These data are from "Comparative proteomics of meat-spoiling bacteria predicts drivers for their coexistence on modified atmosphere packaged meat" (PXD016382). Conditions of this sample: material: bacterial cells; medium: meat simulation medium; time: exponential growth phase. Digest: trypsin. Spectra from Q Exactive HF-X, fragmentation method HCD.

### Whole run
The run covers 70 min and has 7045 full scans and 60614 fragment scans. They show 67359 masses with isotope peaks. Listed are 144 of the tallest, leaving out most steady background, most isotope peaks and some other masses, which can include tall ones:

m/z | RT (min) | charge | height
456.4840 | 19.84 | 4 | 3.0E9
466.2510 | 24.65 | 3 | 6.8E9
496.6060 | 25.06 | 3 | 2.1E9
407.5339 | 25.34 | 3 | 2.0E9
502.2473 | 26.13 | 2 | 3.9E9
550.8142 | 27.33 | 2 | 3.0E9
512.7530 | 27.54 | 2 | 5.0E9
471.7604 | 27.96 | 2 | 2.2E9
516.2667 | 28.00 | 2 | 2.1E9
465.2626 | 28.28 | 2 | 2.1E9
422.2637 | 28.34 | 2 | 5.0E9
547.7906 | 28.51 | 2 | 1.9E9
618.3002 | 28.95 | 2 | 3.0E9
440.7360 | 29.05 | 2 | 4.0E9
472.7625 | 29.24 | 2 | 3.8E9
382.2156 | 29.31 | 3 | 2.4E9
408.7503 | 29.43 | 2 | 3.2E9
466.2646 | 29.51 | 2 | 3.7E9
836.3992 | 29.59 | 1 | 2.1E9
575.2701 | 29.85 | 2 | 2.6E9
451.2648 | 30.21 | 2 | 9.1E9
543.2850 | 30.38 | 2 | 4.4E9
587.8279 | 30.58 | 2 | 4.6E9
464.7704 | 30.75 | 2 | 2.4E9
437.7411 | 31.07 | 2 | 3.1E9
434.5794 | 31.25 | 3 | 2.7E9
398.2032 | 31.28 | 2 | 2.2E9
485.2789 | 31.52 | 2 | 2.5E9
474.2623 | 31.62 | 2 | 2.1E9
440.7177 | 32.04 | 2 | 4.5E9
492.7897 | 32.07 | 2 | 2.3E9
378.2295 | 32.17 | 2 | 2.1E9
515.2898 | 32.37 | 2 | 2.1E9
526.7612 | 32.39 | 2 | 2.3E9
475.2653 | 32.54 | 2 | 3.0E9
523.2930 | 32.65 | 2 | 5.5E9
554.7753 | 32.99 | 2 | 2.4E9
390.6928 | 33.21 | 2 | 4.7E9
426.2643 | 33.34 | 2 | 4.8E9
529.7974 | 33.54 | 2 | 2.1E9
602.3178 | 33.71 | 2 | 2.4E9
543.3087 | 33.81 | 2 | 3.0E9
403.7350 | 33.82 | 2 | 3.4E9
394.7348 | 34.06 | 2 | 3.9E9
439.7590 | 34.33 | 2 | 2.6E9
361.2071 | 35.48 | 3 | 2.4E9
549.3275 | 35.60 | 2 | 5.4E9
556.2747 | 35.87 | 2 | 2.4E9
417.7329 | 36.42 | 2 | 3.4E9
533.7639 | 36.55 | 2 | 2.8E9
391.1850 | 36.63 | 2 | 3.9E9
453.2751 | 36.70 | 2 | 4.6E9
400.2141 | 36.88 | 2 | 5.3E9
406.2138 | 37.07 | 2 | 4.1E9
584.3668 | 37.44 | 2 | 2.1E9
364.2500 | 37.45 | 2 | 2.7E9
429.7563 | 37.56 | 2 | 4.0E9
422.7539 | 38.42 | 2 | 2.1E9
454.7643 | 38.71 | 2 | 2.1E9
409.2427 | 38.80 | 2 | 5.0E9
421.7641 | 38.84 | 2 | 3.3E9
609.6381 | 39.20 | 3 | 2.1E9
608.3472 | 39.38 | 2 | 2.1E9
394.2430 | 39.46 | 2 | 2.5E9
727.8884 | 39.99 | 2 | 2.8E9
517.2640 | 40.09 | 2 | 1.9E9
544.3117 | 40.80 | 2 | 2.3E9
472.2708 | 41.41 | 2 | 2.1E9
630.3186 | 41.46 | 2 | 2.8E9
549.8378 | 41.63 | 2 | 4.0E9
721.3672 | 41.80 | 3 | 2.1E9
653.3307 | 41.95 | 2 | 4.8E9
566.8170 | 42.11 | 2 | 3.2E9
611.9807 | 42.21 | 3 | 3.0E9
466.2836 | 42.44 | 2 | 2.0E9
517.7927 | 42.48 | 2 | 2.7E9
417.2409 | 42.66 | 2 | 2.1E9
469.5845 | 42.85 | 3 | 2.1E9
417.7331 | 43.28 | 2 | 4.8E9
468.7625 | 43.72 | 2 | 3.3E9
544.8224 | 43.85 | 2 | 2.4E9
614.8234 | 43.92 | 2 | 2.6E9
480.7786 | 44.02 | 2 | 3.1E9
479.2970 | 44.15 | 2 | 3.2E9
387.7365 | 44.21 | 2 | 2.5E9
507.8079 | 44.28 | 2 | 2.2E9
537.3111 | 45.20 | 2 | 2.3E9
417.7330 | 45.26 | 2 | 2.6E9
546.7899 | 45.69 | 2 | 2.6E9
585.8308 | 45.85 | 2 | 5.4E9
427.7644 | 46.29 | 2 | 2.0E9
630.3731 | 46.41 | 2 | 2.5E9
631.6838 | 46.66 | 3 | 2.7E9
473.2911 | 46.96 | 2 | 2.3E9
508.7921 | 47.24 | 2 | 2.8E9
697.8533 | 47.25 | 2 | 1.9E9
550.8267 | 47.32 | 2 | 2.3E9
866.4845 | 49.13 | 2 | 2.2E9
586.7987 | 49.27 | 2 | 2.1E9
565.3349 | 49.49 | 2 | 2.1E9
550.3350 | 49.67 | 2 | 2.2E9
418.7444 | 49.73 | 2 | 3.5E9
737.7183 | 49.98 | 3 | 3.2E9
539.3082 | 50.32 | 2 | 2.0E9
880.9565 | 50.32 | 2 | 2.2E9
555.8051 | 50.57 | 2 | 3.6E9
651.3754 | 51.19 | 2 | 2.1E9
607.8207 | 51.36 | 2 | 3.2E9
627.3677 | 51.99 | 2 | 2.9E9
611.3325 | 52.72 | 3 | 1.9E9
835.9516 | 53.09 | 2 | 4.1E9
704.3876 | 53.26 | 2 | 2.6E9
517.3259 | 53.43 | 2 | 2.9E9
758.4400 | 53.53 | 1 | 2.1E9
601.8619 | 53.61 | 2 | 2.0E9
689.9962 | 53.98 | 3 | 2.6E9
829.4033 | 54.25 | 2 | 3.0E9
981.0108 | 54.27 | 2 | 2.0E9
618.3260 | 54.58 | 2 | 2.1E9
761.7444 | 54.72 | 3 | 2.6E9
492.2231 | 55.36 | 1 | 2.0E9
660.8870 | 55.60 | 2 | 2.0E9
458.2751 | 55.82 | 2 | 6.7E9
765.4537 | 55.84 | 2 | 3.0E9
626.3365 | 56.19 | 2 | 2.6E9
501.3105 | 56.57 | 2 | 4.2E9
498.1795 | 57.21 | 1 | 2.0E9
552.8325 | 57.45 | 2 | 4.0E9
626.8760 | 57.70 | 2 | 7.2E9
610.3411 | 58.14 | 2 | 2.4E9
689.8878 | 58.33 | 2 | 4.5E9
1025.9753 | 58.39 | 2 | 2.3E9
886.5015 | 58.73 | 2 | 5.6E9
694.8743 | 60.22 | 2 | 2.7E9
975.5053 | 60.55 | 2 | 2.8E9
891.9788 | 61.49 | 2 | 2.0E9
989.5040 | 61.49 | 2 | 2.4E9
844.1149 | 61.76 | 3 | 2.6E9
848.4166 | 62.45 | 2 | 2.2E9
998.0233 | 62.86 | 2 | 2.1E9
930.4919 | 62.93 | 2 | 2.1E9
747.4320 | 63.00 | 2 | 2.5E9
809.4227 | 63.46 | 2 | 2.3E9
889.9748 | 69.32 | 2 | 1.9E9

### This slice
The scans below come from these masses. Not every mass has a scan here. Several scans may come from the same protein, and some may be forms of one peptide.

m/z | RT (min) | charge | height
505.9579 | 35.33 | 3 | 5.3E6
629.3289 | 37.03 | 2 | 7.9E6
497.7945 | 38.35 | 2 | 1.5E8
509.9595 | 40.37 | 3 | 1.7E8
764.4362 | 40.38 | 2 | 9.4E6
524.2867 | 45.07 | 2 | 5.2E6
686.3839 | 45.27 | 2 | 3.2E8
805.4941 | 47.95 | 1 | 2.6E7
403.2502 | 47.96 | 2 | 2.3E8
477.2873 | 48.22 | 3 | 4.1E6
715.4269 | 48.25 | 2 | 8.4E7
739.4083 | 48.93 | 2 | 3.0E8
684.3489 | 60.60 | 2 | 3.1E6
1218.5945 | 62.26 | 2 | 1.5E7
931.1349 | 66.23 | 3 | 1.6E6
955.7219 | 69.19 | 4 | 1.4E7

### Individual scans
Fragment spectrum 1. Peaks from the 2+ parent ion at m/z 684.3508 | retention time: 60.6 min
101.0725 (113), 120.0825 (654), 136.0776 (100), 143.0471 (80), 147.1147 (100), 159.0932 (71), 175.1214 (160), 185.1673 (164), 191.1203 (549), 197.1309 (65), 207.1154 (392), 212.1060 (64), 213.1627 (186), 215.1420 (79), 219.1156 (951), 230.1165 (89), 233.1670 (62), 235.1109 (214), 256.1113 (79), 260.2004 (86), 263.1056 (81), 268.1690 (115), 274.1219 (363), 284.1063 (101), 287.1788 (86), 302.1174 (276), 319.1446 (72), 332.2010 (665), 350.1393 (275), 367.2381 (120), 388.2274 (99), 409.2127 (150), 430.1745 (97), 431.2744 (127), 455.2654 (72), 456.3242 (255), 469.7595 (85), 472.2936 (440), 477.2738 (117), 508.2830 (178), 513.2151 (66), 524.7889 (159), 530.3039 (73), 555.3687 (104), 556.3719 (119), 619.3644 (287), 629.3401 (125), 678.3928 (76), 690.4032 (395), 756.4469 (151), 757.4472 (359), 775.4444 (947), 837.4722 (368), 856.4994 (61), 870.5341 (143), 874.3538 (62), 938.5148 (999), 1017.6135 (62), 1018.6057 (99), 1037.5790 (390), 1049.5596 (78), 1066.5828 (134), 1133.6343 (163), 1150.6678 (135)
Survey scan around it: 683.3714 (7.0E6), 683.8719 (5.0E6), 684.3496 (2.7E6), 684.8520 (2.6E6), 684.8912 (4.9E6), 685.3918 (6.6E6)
Suggested sequence: N[+0.9840]WQTFAFPTVR, probability 0.98
From: Glucokinase (KIJ12_02185, A0A9Q3SW24)
Marked peaks: 101.0725 imm Q, 120.0825 imm F, 159.0932 imm W, 175.1214 y1+, 274.1219 a2+, 284.1063 b2-H2O+, 302.1174 b2+, 430.1745 b3+, 455.2654 y4-NH3+, 469.7595 y8++, 472.2936 y4+, 513.2151 b4-H2O+, 524.7889 y9-H2O++, 619.3644 y5+, 690.4032 y6+, 837.4722 y7+, 938.5148 y8+, 1049.5596 y9-NH3+, 1066.5828 y9+

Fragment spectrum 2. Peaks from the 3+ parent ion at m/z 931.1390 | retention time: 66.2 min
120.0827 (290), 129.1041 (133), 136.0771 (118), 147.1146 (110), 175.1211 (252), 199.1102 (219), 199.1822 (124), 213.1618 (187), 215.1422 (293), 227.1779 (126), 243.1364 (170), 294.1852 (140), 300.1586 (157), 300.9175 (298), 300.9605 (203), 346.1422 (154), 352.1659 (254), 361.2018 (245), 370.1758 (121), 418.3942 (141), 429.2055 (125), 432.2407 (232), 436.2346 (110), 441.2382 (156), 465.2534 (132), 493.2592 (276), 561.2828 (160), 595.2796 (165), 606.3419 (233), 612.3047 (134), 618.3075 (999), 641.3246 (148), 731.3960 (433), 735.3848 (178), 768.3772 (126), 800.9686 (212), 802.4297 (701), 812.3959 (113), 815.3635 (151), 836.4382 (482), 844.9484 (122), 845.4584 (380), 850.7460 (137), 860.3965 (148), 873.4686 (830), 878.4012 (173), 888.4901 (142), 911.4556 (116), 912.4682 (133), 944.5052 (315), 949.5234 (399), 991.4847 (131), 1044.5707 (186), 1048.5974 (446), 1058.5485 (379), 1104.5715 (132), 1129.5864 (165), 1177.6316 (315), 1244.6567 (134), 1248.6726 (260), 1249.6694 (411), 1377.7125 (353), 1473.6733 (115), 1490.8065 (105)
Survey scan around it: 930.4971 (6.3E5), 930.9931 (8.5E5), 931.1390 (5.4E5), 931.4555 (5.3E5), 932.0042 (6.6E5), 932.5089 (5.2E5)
Suggested sequence: ADIESGTGFLLTLDNDANAAALGEAWR, probability 0.99
From: Glucokinase (KIJ12_02185, A0A9Q3SW24)
Marked peaks: 120.0827 imm F, 175.1211 y1+, 300.1586 b3+, 361.2018 y2+, 429.2055 b4+, 432.2407 y3+, 561.2828 y4+, 618.3075 y5+, 731.3960 y6+, 802.4297 y7+, 860.3965 b9-H2O+, 873.4686 y8+, 878.4012 b9+, 944.5052 y9+, 991.4847 b10+, 1058.5485 y10+, 1104.5715 b11+, 1129.5864 y11+

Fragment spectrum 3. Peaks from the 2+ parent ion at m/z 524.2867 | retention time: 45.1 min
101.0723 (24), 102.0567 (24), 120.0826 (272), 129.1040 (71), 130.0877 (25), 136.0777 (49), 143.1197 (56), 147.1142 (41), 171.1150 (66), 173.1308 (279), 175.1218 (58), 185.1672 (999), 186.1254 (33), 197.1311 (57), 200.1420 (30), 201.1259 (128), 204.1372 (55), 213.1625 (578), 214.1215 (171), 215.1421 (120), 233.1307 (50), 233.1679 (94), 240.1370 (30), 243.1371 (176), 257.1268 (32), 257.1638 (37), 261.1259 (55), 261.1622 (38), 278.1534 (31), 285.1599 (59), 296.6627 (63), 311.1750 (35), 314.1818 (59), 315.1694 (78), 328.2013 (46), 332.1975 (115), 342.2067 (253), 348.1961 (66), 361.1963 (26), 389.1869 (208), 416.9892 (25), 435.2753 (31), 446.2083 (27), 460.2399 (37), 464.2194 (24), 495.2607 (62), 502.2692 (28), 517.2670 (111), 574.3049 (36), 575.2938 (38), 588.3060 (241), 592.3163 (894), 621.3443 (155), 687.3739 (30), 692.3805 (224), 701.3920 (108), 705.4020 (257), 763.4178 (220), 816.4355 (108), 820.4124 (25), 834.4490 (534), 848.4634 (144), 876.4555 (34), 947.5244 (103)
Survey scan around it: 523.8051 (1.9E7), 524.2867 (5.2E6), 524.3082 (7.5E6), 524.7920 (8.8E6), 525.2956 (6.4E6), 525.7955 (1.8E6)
Suggested sequence: GGVAAAGEFLR, probability 0.99
From: Glucokinase (KIJ12_02185, A0A9Q3SW24)
Marked peaks: 102.0567 imm E, 120.0826 imm F, 175.1218 y1+, 186.1254 a3+, 214.1215 b3+, 257.1638 a4+, 285.1599 b4+, 311.1750 y5++, 435.2753 y3+, 621.3443 y5+, 692.3805 y6+, 763.4178 y7+, 816.4355 y8-H2O+, 834.4490 y8+

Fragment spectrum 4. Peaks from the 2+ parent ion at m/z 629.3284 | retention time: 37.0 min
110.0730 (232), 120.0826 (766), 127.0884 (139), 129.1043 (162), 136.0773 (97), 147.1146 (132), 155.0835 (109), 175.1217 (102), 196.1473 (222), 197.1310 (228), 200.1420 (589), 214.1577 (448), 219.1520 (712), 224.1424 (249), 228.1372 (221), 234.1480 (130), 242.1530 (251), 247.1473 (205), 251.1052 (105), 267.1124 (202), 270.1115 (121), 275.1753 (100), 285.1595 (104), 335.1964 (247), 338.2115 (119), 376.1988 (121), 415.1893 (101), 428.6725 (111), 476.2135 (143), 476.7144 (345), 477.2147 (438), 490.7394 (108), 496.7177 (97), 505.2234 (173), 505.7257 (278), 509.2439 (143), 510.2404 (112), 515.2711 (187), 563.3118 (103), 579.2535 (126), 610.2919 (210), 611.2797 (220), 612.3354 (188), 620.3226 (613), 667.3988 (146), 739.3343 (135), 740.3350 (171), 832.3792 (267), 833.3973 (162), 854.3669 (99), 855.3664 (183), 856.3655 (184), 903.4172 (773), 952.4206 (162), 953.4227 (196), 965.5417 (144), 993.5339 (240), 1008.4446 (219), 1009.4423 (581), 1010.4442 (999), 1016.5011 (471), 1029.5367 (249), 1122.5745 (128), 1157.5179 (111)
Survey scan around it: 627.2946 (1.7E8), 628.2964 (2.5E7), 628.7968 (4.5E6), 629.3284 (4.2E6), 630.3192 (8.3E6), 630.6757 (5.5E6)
Suggested sequence: [-17.0265]-QLIANGDEVTSK, probability 0.90
From: Glucokinase (KIJ12_02185, A0A9Q3SW24)
Marked peaks: 129.1043 y1-H2O+, 147.1146 y1+, 197.1310 a2+, 234.1480 y2+, 335.1964 y3+, 338.2115 b3+, 563.3118 y5+, 620.3226 precursor-H2O++, 832.3792 y8-NH3+, 903.4172 y9-NH3+, 1016.5011 y10-NH3+

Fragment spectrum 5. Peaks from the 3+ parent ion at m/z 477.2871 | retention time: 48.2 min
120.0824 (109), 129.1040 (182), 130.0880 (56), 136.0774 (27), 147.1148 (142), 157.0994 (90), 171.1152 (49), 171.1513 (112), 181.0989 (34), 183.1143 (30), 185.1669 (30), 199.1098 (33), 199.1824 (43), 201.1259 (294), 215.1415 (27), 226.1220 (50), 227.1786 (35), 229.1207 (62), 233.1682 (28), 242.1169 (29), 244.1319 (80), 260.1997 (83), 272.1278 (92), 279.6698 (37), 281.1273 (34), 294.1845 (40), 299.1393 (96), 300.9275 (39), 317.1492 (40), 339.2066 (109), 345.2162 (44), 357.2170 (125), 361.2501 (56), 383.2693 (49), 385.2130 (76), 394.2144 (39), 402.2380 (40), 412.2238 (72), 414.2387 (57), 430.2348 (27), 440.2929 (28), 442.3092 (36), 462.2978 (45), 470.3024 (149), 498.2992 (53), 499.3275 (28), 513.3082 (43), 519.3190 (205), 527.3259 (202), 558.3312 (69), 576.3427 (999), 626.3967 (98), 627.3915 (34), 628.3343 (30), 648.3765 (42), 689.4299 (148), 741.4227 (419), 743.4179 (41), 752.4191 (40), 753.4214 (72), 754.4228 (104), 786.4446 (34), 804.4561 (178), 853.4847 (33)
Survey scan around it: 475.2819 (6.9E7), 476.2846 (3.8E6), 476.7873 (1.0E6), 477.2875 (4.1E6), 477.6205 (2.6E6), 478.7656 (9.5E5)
Suggested sequence: DKLIGVDLGGTTIK, probability 0.99
From: Glucokinase (KIJ12_02185, A0A9Q3SW24)
Marked peaks: 129.1040 y1-H2O+, 130.0880 y1-NH3+, 147.1148 y1+, 157.0994 internal-GV, 171.1152 internal-IG, 199.1824 internal-LI-CO, 201.1259 internal-DL-CO, 215.1415 internal-TI, 226.1220 b2-H2O+, 227.1786 internal-LI, 229.1207 internal-DL, 244.1319 b2+, 260.1997 y2+, 272.1278 internal-GVD, 279.6698 y6-H2O++, 317.1492 internal-GGTT, 339.2066 b3-H2O+, 345.2162 y7++, 357.2170 b3+, 361.2501 y3+, 383.2693 internal-LIGV, 385.2130 internal-IGVD, 394.2144 y8-NH3++, 442.3092 a4+, 462.2978 y4+, 470.3024 b4+, 499.3275 a5+, 519.3190 y5+, 527.3259 b5+, 558.3312 y6-H2O+, 576.3427 y6+, 626.3967 b6+, 689.4299 y7+, 741.4227 b7+, 786.4446 y8-H2O+, 804.4561 y8+

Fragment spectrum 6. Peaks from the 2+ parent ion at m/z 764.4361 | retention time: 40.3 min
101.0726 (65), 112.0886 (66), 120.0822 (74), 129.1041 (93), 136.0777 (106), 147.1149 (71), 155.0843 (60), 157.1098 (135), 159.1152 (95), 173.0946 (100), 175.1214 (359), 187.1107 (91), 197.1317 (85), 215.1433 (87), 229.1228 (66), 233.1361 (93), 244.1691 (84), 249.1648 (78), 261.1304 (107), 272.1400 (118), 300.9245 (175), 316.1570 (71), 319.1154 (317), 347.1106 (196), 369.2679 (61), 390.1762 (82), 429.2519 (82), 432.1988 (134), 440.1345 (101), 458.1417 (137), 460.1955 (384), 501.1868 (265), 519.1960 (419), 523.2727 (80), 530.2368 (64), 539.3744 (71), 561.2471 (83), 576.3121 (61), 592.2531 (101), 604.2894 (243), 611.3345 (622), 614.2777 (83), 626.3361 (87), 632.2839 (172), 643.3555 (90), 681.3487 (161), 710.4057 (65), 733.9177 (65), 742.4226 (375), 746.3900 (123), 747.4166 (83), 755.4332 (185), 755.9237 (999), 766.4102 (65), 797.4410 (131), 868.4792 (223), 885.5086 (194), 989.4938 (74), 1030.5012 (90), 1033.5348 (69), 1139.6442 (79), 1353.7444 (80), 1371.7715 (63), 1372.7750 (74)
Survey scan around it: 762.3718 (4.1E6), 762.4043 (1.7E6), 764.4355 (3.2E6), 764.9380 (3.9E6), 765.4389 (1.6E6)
Suggested sequence: RVIGIGMGTPGTVNR, probability 0.90
From: Glucokinase (KIJ12_02185, A0A9Q3SW24)
Marked peaks: 112.0886 imm R-NH3, 157.1098 y1-H2O+, 175.1214 y1+, 272.1400 y2-NH3+, 369.2679 b3+, 539.3744 b5+, 626.3361 y6-NH3+, 643.3555 y6+, 710.4057 b7-NH3+, 755.4332 precursor-H2O++, 755.9237 precursor-NH3++, 868.4792 b9-NH3+, 885.5086 b9+, 989.4938 y10+, 1353.7444 b14+, 1371.7715 y14+, 1372.7750 y14+ M+1

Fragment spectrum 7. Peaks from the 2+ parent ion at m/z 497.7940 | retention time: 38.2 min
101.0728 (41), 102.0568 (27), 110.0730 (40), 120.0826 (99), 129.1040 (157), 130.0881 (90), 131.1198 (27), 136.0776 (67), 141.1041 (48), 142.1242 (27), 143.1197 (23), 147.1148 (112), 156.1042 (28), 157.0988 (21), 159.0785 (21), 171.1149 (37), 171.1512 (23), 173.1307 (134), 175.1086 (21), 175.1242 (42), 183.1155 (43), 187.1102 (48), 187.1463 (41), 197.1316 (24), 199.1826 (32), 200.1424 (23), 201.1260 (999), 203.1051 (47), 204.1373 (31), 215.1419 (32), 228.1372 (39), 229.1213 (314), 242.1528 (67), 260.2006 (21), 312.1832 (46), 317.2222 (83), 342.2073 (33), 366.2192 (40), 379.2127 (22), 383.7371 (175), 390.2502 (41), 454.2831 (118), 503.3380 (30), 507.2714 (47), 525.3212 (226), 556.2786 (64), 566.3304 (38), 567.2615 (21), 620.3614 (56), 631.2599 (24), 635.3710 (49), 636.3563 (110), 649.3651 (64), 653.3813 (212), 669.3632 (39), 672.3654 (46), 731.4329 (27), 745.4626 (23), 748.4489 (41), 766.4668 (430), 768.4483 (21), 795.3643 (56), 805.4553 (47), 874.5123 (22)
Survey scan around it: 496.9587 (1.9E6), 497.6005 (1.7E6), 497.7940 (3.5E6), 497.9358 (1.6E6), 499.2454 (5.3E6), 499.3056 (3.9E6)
Suggested sequence: DILQAHGLK, probability 0.99
From: Peroxide stress regulator PerR, FUR family (C122C_1395, A0ABP2B9B3)
Marked peaks: 101.0728 imm Q, 110.0730 imm H, 129.1040 y1-H2O+, 130.0881 y1-NH3+, 143.1197 internal-GL-CO, 147.1148 y1+, 171.1149 internal-GL, 201.1260 a2+, 229.1213 b2+, 242.1528 internal-LQ, 260.2006 y2+, 317.2222 y3+, 342.2073 b3+, 379.2127 internal-AHGL, 383.7371 y7++, 454.2831 y4+, 525.3212 y5+, 636.3563 y6-NH3+, 653.3813 y6+, 766.4668 y7+
Probable co-eluting peptide: LTEDGTEELISKR [z=3] - 215.1419 b2+, 390.2502 y3+, 503.3380 y4+, 745.4626 y6+, 874.5123 y7+

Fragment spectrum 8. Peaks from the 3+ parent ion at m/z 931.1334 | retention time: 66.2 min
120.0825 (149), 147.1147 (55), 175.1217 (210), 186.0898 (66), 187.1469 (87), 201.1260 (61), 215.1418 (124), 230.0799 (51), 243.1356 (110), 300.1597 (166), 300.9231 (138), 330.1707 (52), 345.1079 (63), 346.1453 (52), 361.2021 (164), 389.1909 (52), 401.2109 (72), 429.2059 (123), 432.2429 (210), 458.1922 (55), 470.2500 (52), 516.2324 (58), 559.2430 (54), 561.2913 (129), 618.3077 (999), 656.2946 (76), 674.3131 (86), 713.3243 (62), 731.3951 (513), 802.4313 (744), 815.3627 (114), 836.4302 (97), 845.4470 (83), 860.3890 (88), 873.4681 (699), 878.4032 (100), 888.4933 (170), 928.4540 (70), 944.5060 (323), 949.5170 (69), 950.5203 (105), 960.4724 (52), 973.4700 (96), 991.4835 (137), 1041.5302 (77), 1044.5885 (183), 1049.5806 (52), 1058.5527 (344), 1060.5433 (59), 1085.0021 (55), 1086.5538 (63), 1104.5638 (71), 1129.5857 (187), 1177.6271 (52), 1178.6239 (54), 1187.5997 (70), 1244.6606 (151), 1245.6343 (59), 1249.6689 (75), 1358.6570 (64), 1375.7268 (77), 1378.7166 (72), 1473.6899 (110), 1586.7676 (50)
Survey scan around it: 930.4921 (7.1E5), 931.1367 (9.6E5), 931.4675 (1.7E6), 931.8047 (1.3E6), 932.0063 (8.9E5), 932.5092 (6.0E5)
Same precursor as scan 2 and at about the same time. Shared peaks include that scan's y4+, y5+, y6+, y7+, y8+, y9+, y10+ and y11+.
Suggested sequence: ADIESGTGFLLTLDNDANAAALGEAWR, probability 0.99
From: Glucokinase (KIJ12_02185, A0A9Q3SW24)
Marked peaks: 120.0825 imm F, 175.1217 y1+, 186.0898 internal-AN, 187.1469 internal-LT-CO, 215.1418 internal-LT, 230.0799 internal-DN, 243.1356 internal-IE, 300.1597 b3+, 330.1707 internal-IES, 345.1079 internal-DND, 361.2021 y2+, 401.2109 a4+, 429.2059 b4+, 432.2429 y3+, 458.1922 internal-LDND, 516.2324 b5+, 561.2913 y4+, 618.3077 y5+, 656.2946 b7-H2O+, 674.3131 b7+, 713.3243 b8-H2O+, 731.3951 y6+, 802.4313 y7+, 860.3890 b9-H2O+, 873.4681 y8+, 878.4032 b9+, 944.5060 y9+, 973.4700 b10-H2O+, 991.4835 b10+, 1041.5302 y10-NH3+, 1058.5527 y10+, 1086.5538 b11-H2O+, 1104.5638 b11+, 1129.5857 y11+, 1187.5997 b12-H2O+, 1358.6570 y13+, 1473.6899 y14+, 1586.7676 y15+

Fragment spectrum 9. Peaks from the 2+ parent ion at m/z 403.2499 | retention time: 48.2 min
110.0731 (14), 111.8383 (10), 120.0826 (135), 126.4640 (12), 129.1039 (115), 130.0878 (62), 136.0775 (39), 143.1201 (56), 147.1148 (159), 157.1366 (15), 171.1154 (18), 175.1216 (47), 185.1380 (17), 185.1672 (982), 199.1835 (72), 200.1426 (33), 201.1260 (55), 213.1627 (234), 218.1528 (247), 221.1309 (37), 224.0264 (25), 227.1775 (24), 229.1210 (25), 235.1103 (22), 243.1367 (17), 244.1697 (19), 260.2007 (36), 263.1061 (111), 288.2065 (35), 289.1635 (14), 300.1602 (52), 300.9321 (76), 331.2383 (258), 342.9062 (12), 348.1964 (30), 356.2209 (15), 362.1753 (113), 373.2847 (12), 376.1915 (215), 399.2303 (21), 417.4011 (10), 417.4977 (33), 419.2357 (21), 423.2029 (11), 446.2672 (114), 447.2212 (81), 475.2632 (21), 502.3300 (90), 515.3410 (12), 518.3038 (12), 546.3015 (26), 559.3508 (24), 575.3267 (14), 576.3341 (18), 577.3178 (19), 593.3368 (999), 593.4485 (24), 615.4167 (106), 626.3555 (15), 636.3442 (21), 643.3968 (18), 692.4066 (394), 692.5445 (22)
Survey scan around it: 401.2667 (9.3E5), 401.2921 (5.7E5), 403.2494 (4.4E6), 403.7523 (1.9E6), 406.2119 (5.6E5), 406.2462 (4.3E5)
Suggested sequence: IVFDLAK, probability 0.99
From: Glucokinase (KIJ12_02185, A0A9Q3SW24)
Marked peaks: 120.0826 imm F, 129.1039 y1-H2O+, 130.0878 y1-NH3+, 147.1148 y1+, 185.1672 a2+, 200.1426 y2-H2O+, 201.1260 y2-NH3+, 213.1627 b2+, 218.1528 y2+, 229.1210 internal-DL, 235.1103 internal-FD-CO, 263.1061 internal-FD, 300.1602 internal-DLA, 331.2383 y3+, 362.1753 internal-VFD, 376.1915 internal-FDL, 446.2672 y4+, 475.2632 b4+, 575.3267 y5-H2O+, 593.3368 y5+, 692.4066 y6+

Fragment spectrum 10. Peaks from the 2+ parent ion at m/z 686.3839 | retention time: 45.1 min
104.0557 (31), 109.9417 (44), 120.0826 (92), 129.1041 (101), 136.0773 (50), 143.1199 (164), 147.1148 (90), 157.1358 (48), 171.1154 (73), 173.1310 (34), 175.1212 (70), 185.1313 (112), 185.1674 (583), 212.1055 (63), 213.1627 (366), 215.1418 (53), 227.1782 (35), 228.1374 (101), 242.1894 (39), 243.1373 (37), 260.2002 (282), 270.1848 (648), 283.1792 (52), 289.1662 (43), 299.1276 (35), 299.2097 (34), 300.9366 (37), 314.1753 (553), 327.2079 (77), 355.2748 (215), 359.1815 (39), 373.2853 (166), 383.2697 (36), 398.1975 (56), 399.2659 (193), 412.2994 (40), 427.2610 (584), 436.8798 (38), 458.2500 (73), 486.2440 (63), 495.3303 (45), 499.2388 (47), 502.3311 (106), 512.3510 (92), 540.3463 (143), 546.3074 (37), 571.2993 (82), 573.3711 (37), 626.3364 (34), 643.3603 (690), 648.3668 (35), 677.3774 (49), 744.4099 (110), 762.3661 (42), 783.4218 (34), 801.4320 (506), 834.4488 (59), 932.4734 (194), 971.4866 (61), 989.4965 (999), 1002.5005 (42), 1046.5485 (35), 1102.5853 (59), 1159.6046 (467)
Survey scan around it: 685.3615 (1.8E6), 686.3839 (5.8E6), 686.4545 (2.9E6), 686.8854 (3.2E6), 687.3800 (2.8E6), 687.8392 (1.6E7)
Relative to scan 6, this peptide measures about 156.10 Da lighter. Shared peaks include scan 6's y1+, y6+ and y10+. Moved by the same mass: scan 6's b3+ to 213.1627 (b2+ here), b5+ to 383.2697 (b4+ here).
Suggested sequence: VIGIGMGTPGTVNR, probability 0.99
From: Glucokinase (KIJ12_02185, A0A9Q3SW24)
Marked peaks: 104.0557 imm M, 143.1199 internal-IG-CO, 171.1154 internal-IG, 175.1212 y1+, 185.1674 a2+, 213.1627 b2+, 228.1374 internal-GIG, 242.1894 a3+, 270.1848 b3+, 289.1662 y2+, 355.2748 a4+, 359.1815 internal-GIGM, 383.2697 b4+, 486.2440 y10-H2O++, 546.3074 y5+, 571.2993 y12-H2O++, 626.3364 y6-NH3+, 643.3603 y6+, 677.3774 precursor-H2O++, 744.4099 y7+, 783.4218 y8-H2O+, 801.4320 y8+, 932.4734 y9+, 971.4866 y10-H2O+, 989.4965 y10+, 1102.5853 y11+, 1159.6046 y12+

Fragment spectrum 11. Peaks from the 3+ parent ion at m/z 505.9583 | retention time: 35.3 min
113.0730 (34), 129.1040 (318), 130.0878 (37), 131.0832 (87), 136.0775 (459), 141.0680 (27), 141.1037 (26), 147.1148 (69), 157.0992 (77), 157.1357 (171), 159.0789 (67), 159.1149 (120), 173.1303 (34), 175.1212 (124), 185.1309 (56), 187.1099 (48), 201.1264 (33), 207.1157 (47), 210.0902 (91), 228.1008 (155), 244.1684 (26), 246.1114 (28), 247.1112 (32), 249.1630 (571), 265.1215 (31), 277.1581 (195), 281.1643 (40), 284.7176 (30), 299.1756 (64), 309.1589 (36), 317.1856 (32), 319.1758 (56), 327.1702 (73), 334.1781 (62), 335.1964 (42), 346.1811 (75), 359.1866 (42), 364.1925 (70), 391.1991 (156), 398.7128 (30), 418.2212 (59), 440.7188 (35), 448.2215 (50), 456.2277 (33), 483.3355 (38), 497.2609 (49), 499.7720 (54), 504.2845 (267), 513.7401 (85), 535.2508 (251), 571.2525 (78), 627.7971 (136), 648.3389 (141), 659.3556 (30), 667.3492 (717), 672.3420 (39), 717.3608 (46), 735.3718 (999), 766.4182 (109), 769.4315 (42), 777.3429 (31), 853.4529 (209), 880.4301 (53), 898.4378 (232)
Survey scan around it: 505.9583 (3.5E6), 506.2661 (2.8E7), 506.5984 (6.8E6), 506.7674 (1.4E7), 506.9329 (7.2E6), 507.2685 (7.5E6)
Suggested sequence: LKQLIANGDEVTSK, probability 0.60
From: Glucokinase (KIJ12_02185, A0A9Q3SW24), if the peptide is right
Marked peaks: 130.0878 y1-NH3+, 147.1148 y1+, 317.1856 y3-H2O+, 335.1964 y3+, 483.3355 b4+

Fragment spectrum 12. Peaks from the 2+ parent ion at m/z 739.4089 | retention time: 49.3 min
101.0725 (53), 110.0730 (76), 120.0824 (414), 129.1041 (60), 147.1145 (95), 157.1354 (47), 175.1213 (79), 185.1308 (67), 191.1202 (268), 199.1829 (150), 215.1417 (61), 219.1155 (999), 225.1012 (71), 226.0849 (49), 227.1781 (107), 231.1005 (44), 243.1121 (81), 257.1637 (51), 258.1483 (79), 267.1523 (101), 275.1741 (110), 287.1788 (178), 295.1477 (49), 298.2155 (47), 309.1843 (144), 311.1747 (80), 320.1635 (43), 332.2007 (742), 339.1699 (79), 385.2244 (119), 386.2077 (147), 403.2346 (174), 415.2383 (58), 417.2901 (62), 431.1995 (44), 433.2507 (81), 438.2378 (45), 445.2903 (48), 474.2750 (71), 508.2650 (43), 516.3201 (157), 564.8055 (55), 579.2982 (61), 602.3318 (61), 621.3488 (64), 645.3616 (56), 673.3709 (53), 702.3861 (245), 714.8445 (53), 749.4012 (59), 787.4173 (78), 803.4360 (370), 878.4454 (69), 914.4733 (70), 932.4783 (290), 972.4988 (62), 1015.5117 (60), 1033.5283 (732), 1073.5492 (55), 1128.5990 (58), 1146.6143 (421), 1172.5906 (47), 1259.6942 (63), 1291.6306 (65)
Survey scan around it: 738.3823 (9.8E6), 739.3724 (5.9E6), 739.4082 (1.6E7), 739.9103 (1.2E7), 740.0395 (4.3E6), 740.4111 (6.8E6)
Suggested sequence: FAILTETGEIQQK, probability 0.99
From: Glucokinase (KIJ12_02185, A0A9Q3SW24)
Marked peaks: 101.0725 imm Q, 120.0824 imm F, 129.1041 y1-H2O+, 147.1145 y1+, 157.1354 internal-AI-CO, 185.1308 internal-AI, 191.1202 a2+, 199.1829 internal-IL-CO, 215.1417 internal-LT, 219.1155 b2+, 227.1781 internal-IL, 231.1005 internal-TE, 257.1637 y2-H2O+, 258.1483 y2-NH3+, 275.1741 y2+, 298.2155 internal-AIL, 332.2007 b3+, 385.2244 y3-H2O+, 386.2077 y3-NH3+, 403.2346 y3+, 417.2901 a4+, 445.2903 b4+, 508.2650 y9-H2O++, 516.3201 y4+, 564.8055 y10-H2O++, 621.3488 y11-H2O++, 645.3616 y5+, 702.3861 y6+, 803.4360 y7+, 914.4733 y8-H2O+, 932.4783 y8+, 1015.5117 y9-H2O+, 1033.5283 y9+, 1128.5990 y10-H2O+, 1146.6143 y10+, 1259.6942 y11+
Probable co-eluting peptide: QNIVFWHSMTGQNAQAIDR [z=3] - 175.1213 y1+, 243.1121 b2+, 474.2750 y4+, 602.3318 y5+, 673.3709 y6+, 787.4173 y7+, 972.4988 y9+, 1073.5492 y10+

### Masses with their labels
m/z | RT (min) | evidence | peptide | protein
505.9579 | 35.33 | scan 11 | LKQLIANGDEVTSK (uncertain) | Glucokinase (A0A9Q3SW24), if the peptide is right
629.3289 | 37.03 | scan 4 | [-17.0265]-QLIANGDEVTSK | Glucokinase (A0A9Q3SW24)
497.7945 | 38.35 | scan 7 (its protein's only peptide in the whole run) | DILQAHGLK | Peroxide stress regulator PerR, FUR family (A0ABP2B9B3) (rests on one peptide)
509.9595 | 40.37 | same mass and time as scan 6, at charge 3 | RVIGIGMGTPGTVNR | Glucokinase (A0A9Q3SW24)
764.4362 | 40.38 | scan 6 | RVIGIGMGTPGTVNR | Glucokinase (A0A9Q3SW24)
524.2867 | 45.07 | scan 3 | GGVAAAGEFLR | Glucokinase (A0A9Q3SW24)
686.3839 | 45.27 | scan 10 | VIGIGMGTPGTVNR | Glucokinase (A0A9Q3SW24)
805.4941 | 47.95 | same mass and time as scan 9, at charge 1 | IVFDLAK | Glucokinase (A0A9Q3SW24)
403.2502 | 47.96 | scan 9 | IVFDLAK | Glucokinase (A0A9Q3SW24)
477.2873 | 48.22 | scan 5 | DKLIGVDLGGTTIK | Glucokinase (A0A9Q3SW24)
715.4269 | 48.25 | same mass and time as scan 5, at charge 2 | DKLIGVDLGGTTIK | Glucokinase (A0A9Q3SW24)
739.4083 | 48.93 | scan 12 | FAILTETGEIQQK | Glucokinase (A0A9Q3SW24)
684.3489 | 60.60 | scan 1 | N[+0.9840]WQTFAFPTVR | Glucokinase (A0A9Q3SW24)
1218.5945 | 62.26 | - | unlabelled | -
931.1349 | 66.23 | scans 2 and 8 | ADIESGTGFLLTLDNDANAAALGEAWR | Glucokinase (A0A9Q3SW24)
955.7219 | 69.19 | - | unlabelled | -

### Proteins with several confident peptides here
- Scans 1, 2, 3, 4, 5, 6, 8, 9, 10 and 12: 9 peptides of Glucokinase (KIJ12_02185, A0A9Q3SW24). These scans cover residues 4-30, 65-79, 100-126, 213-231, 268-278 and 284-294 of its 322 residues. Scan 11 may belong here too.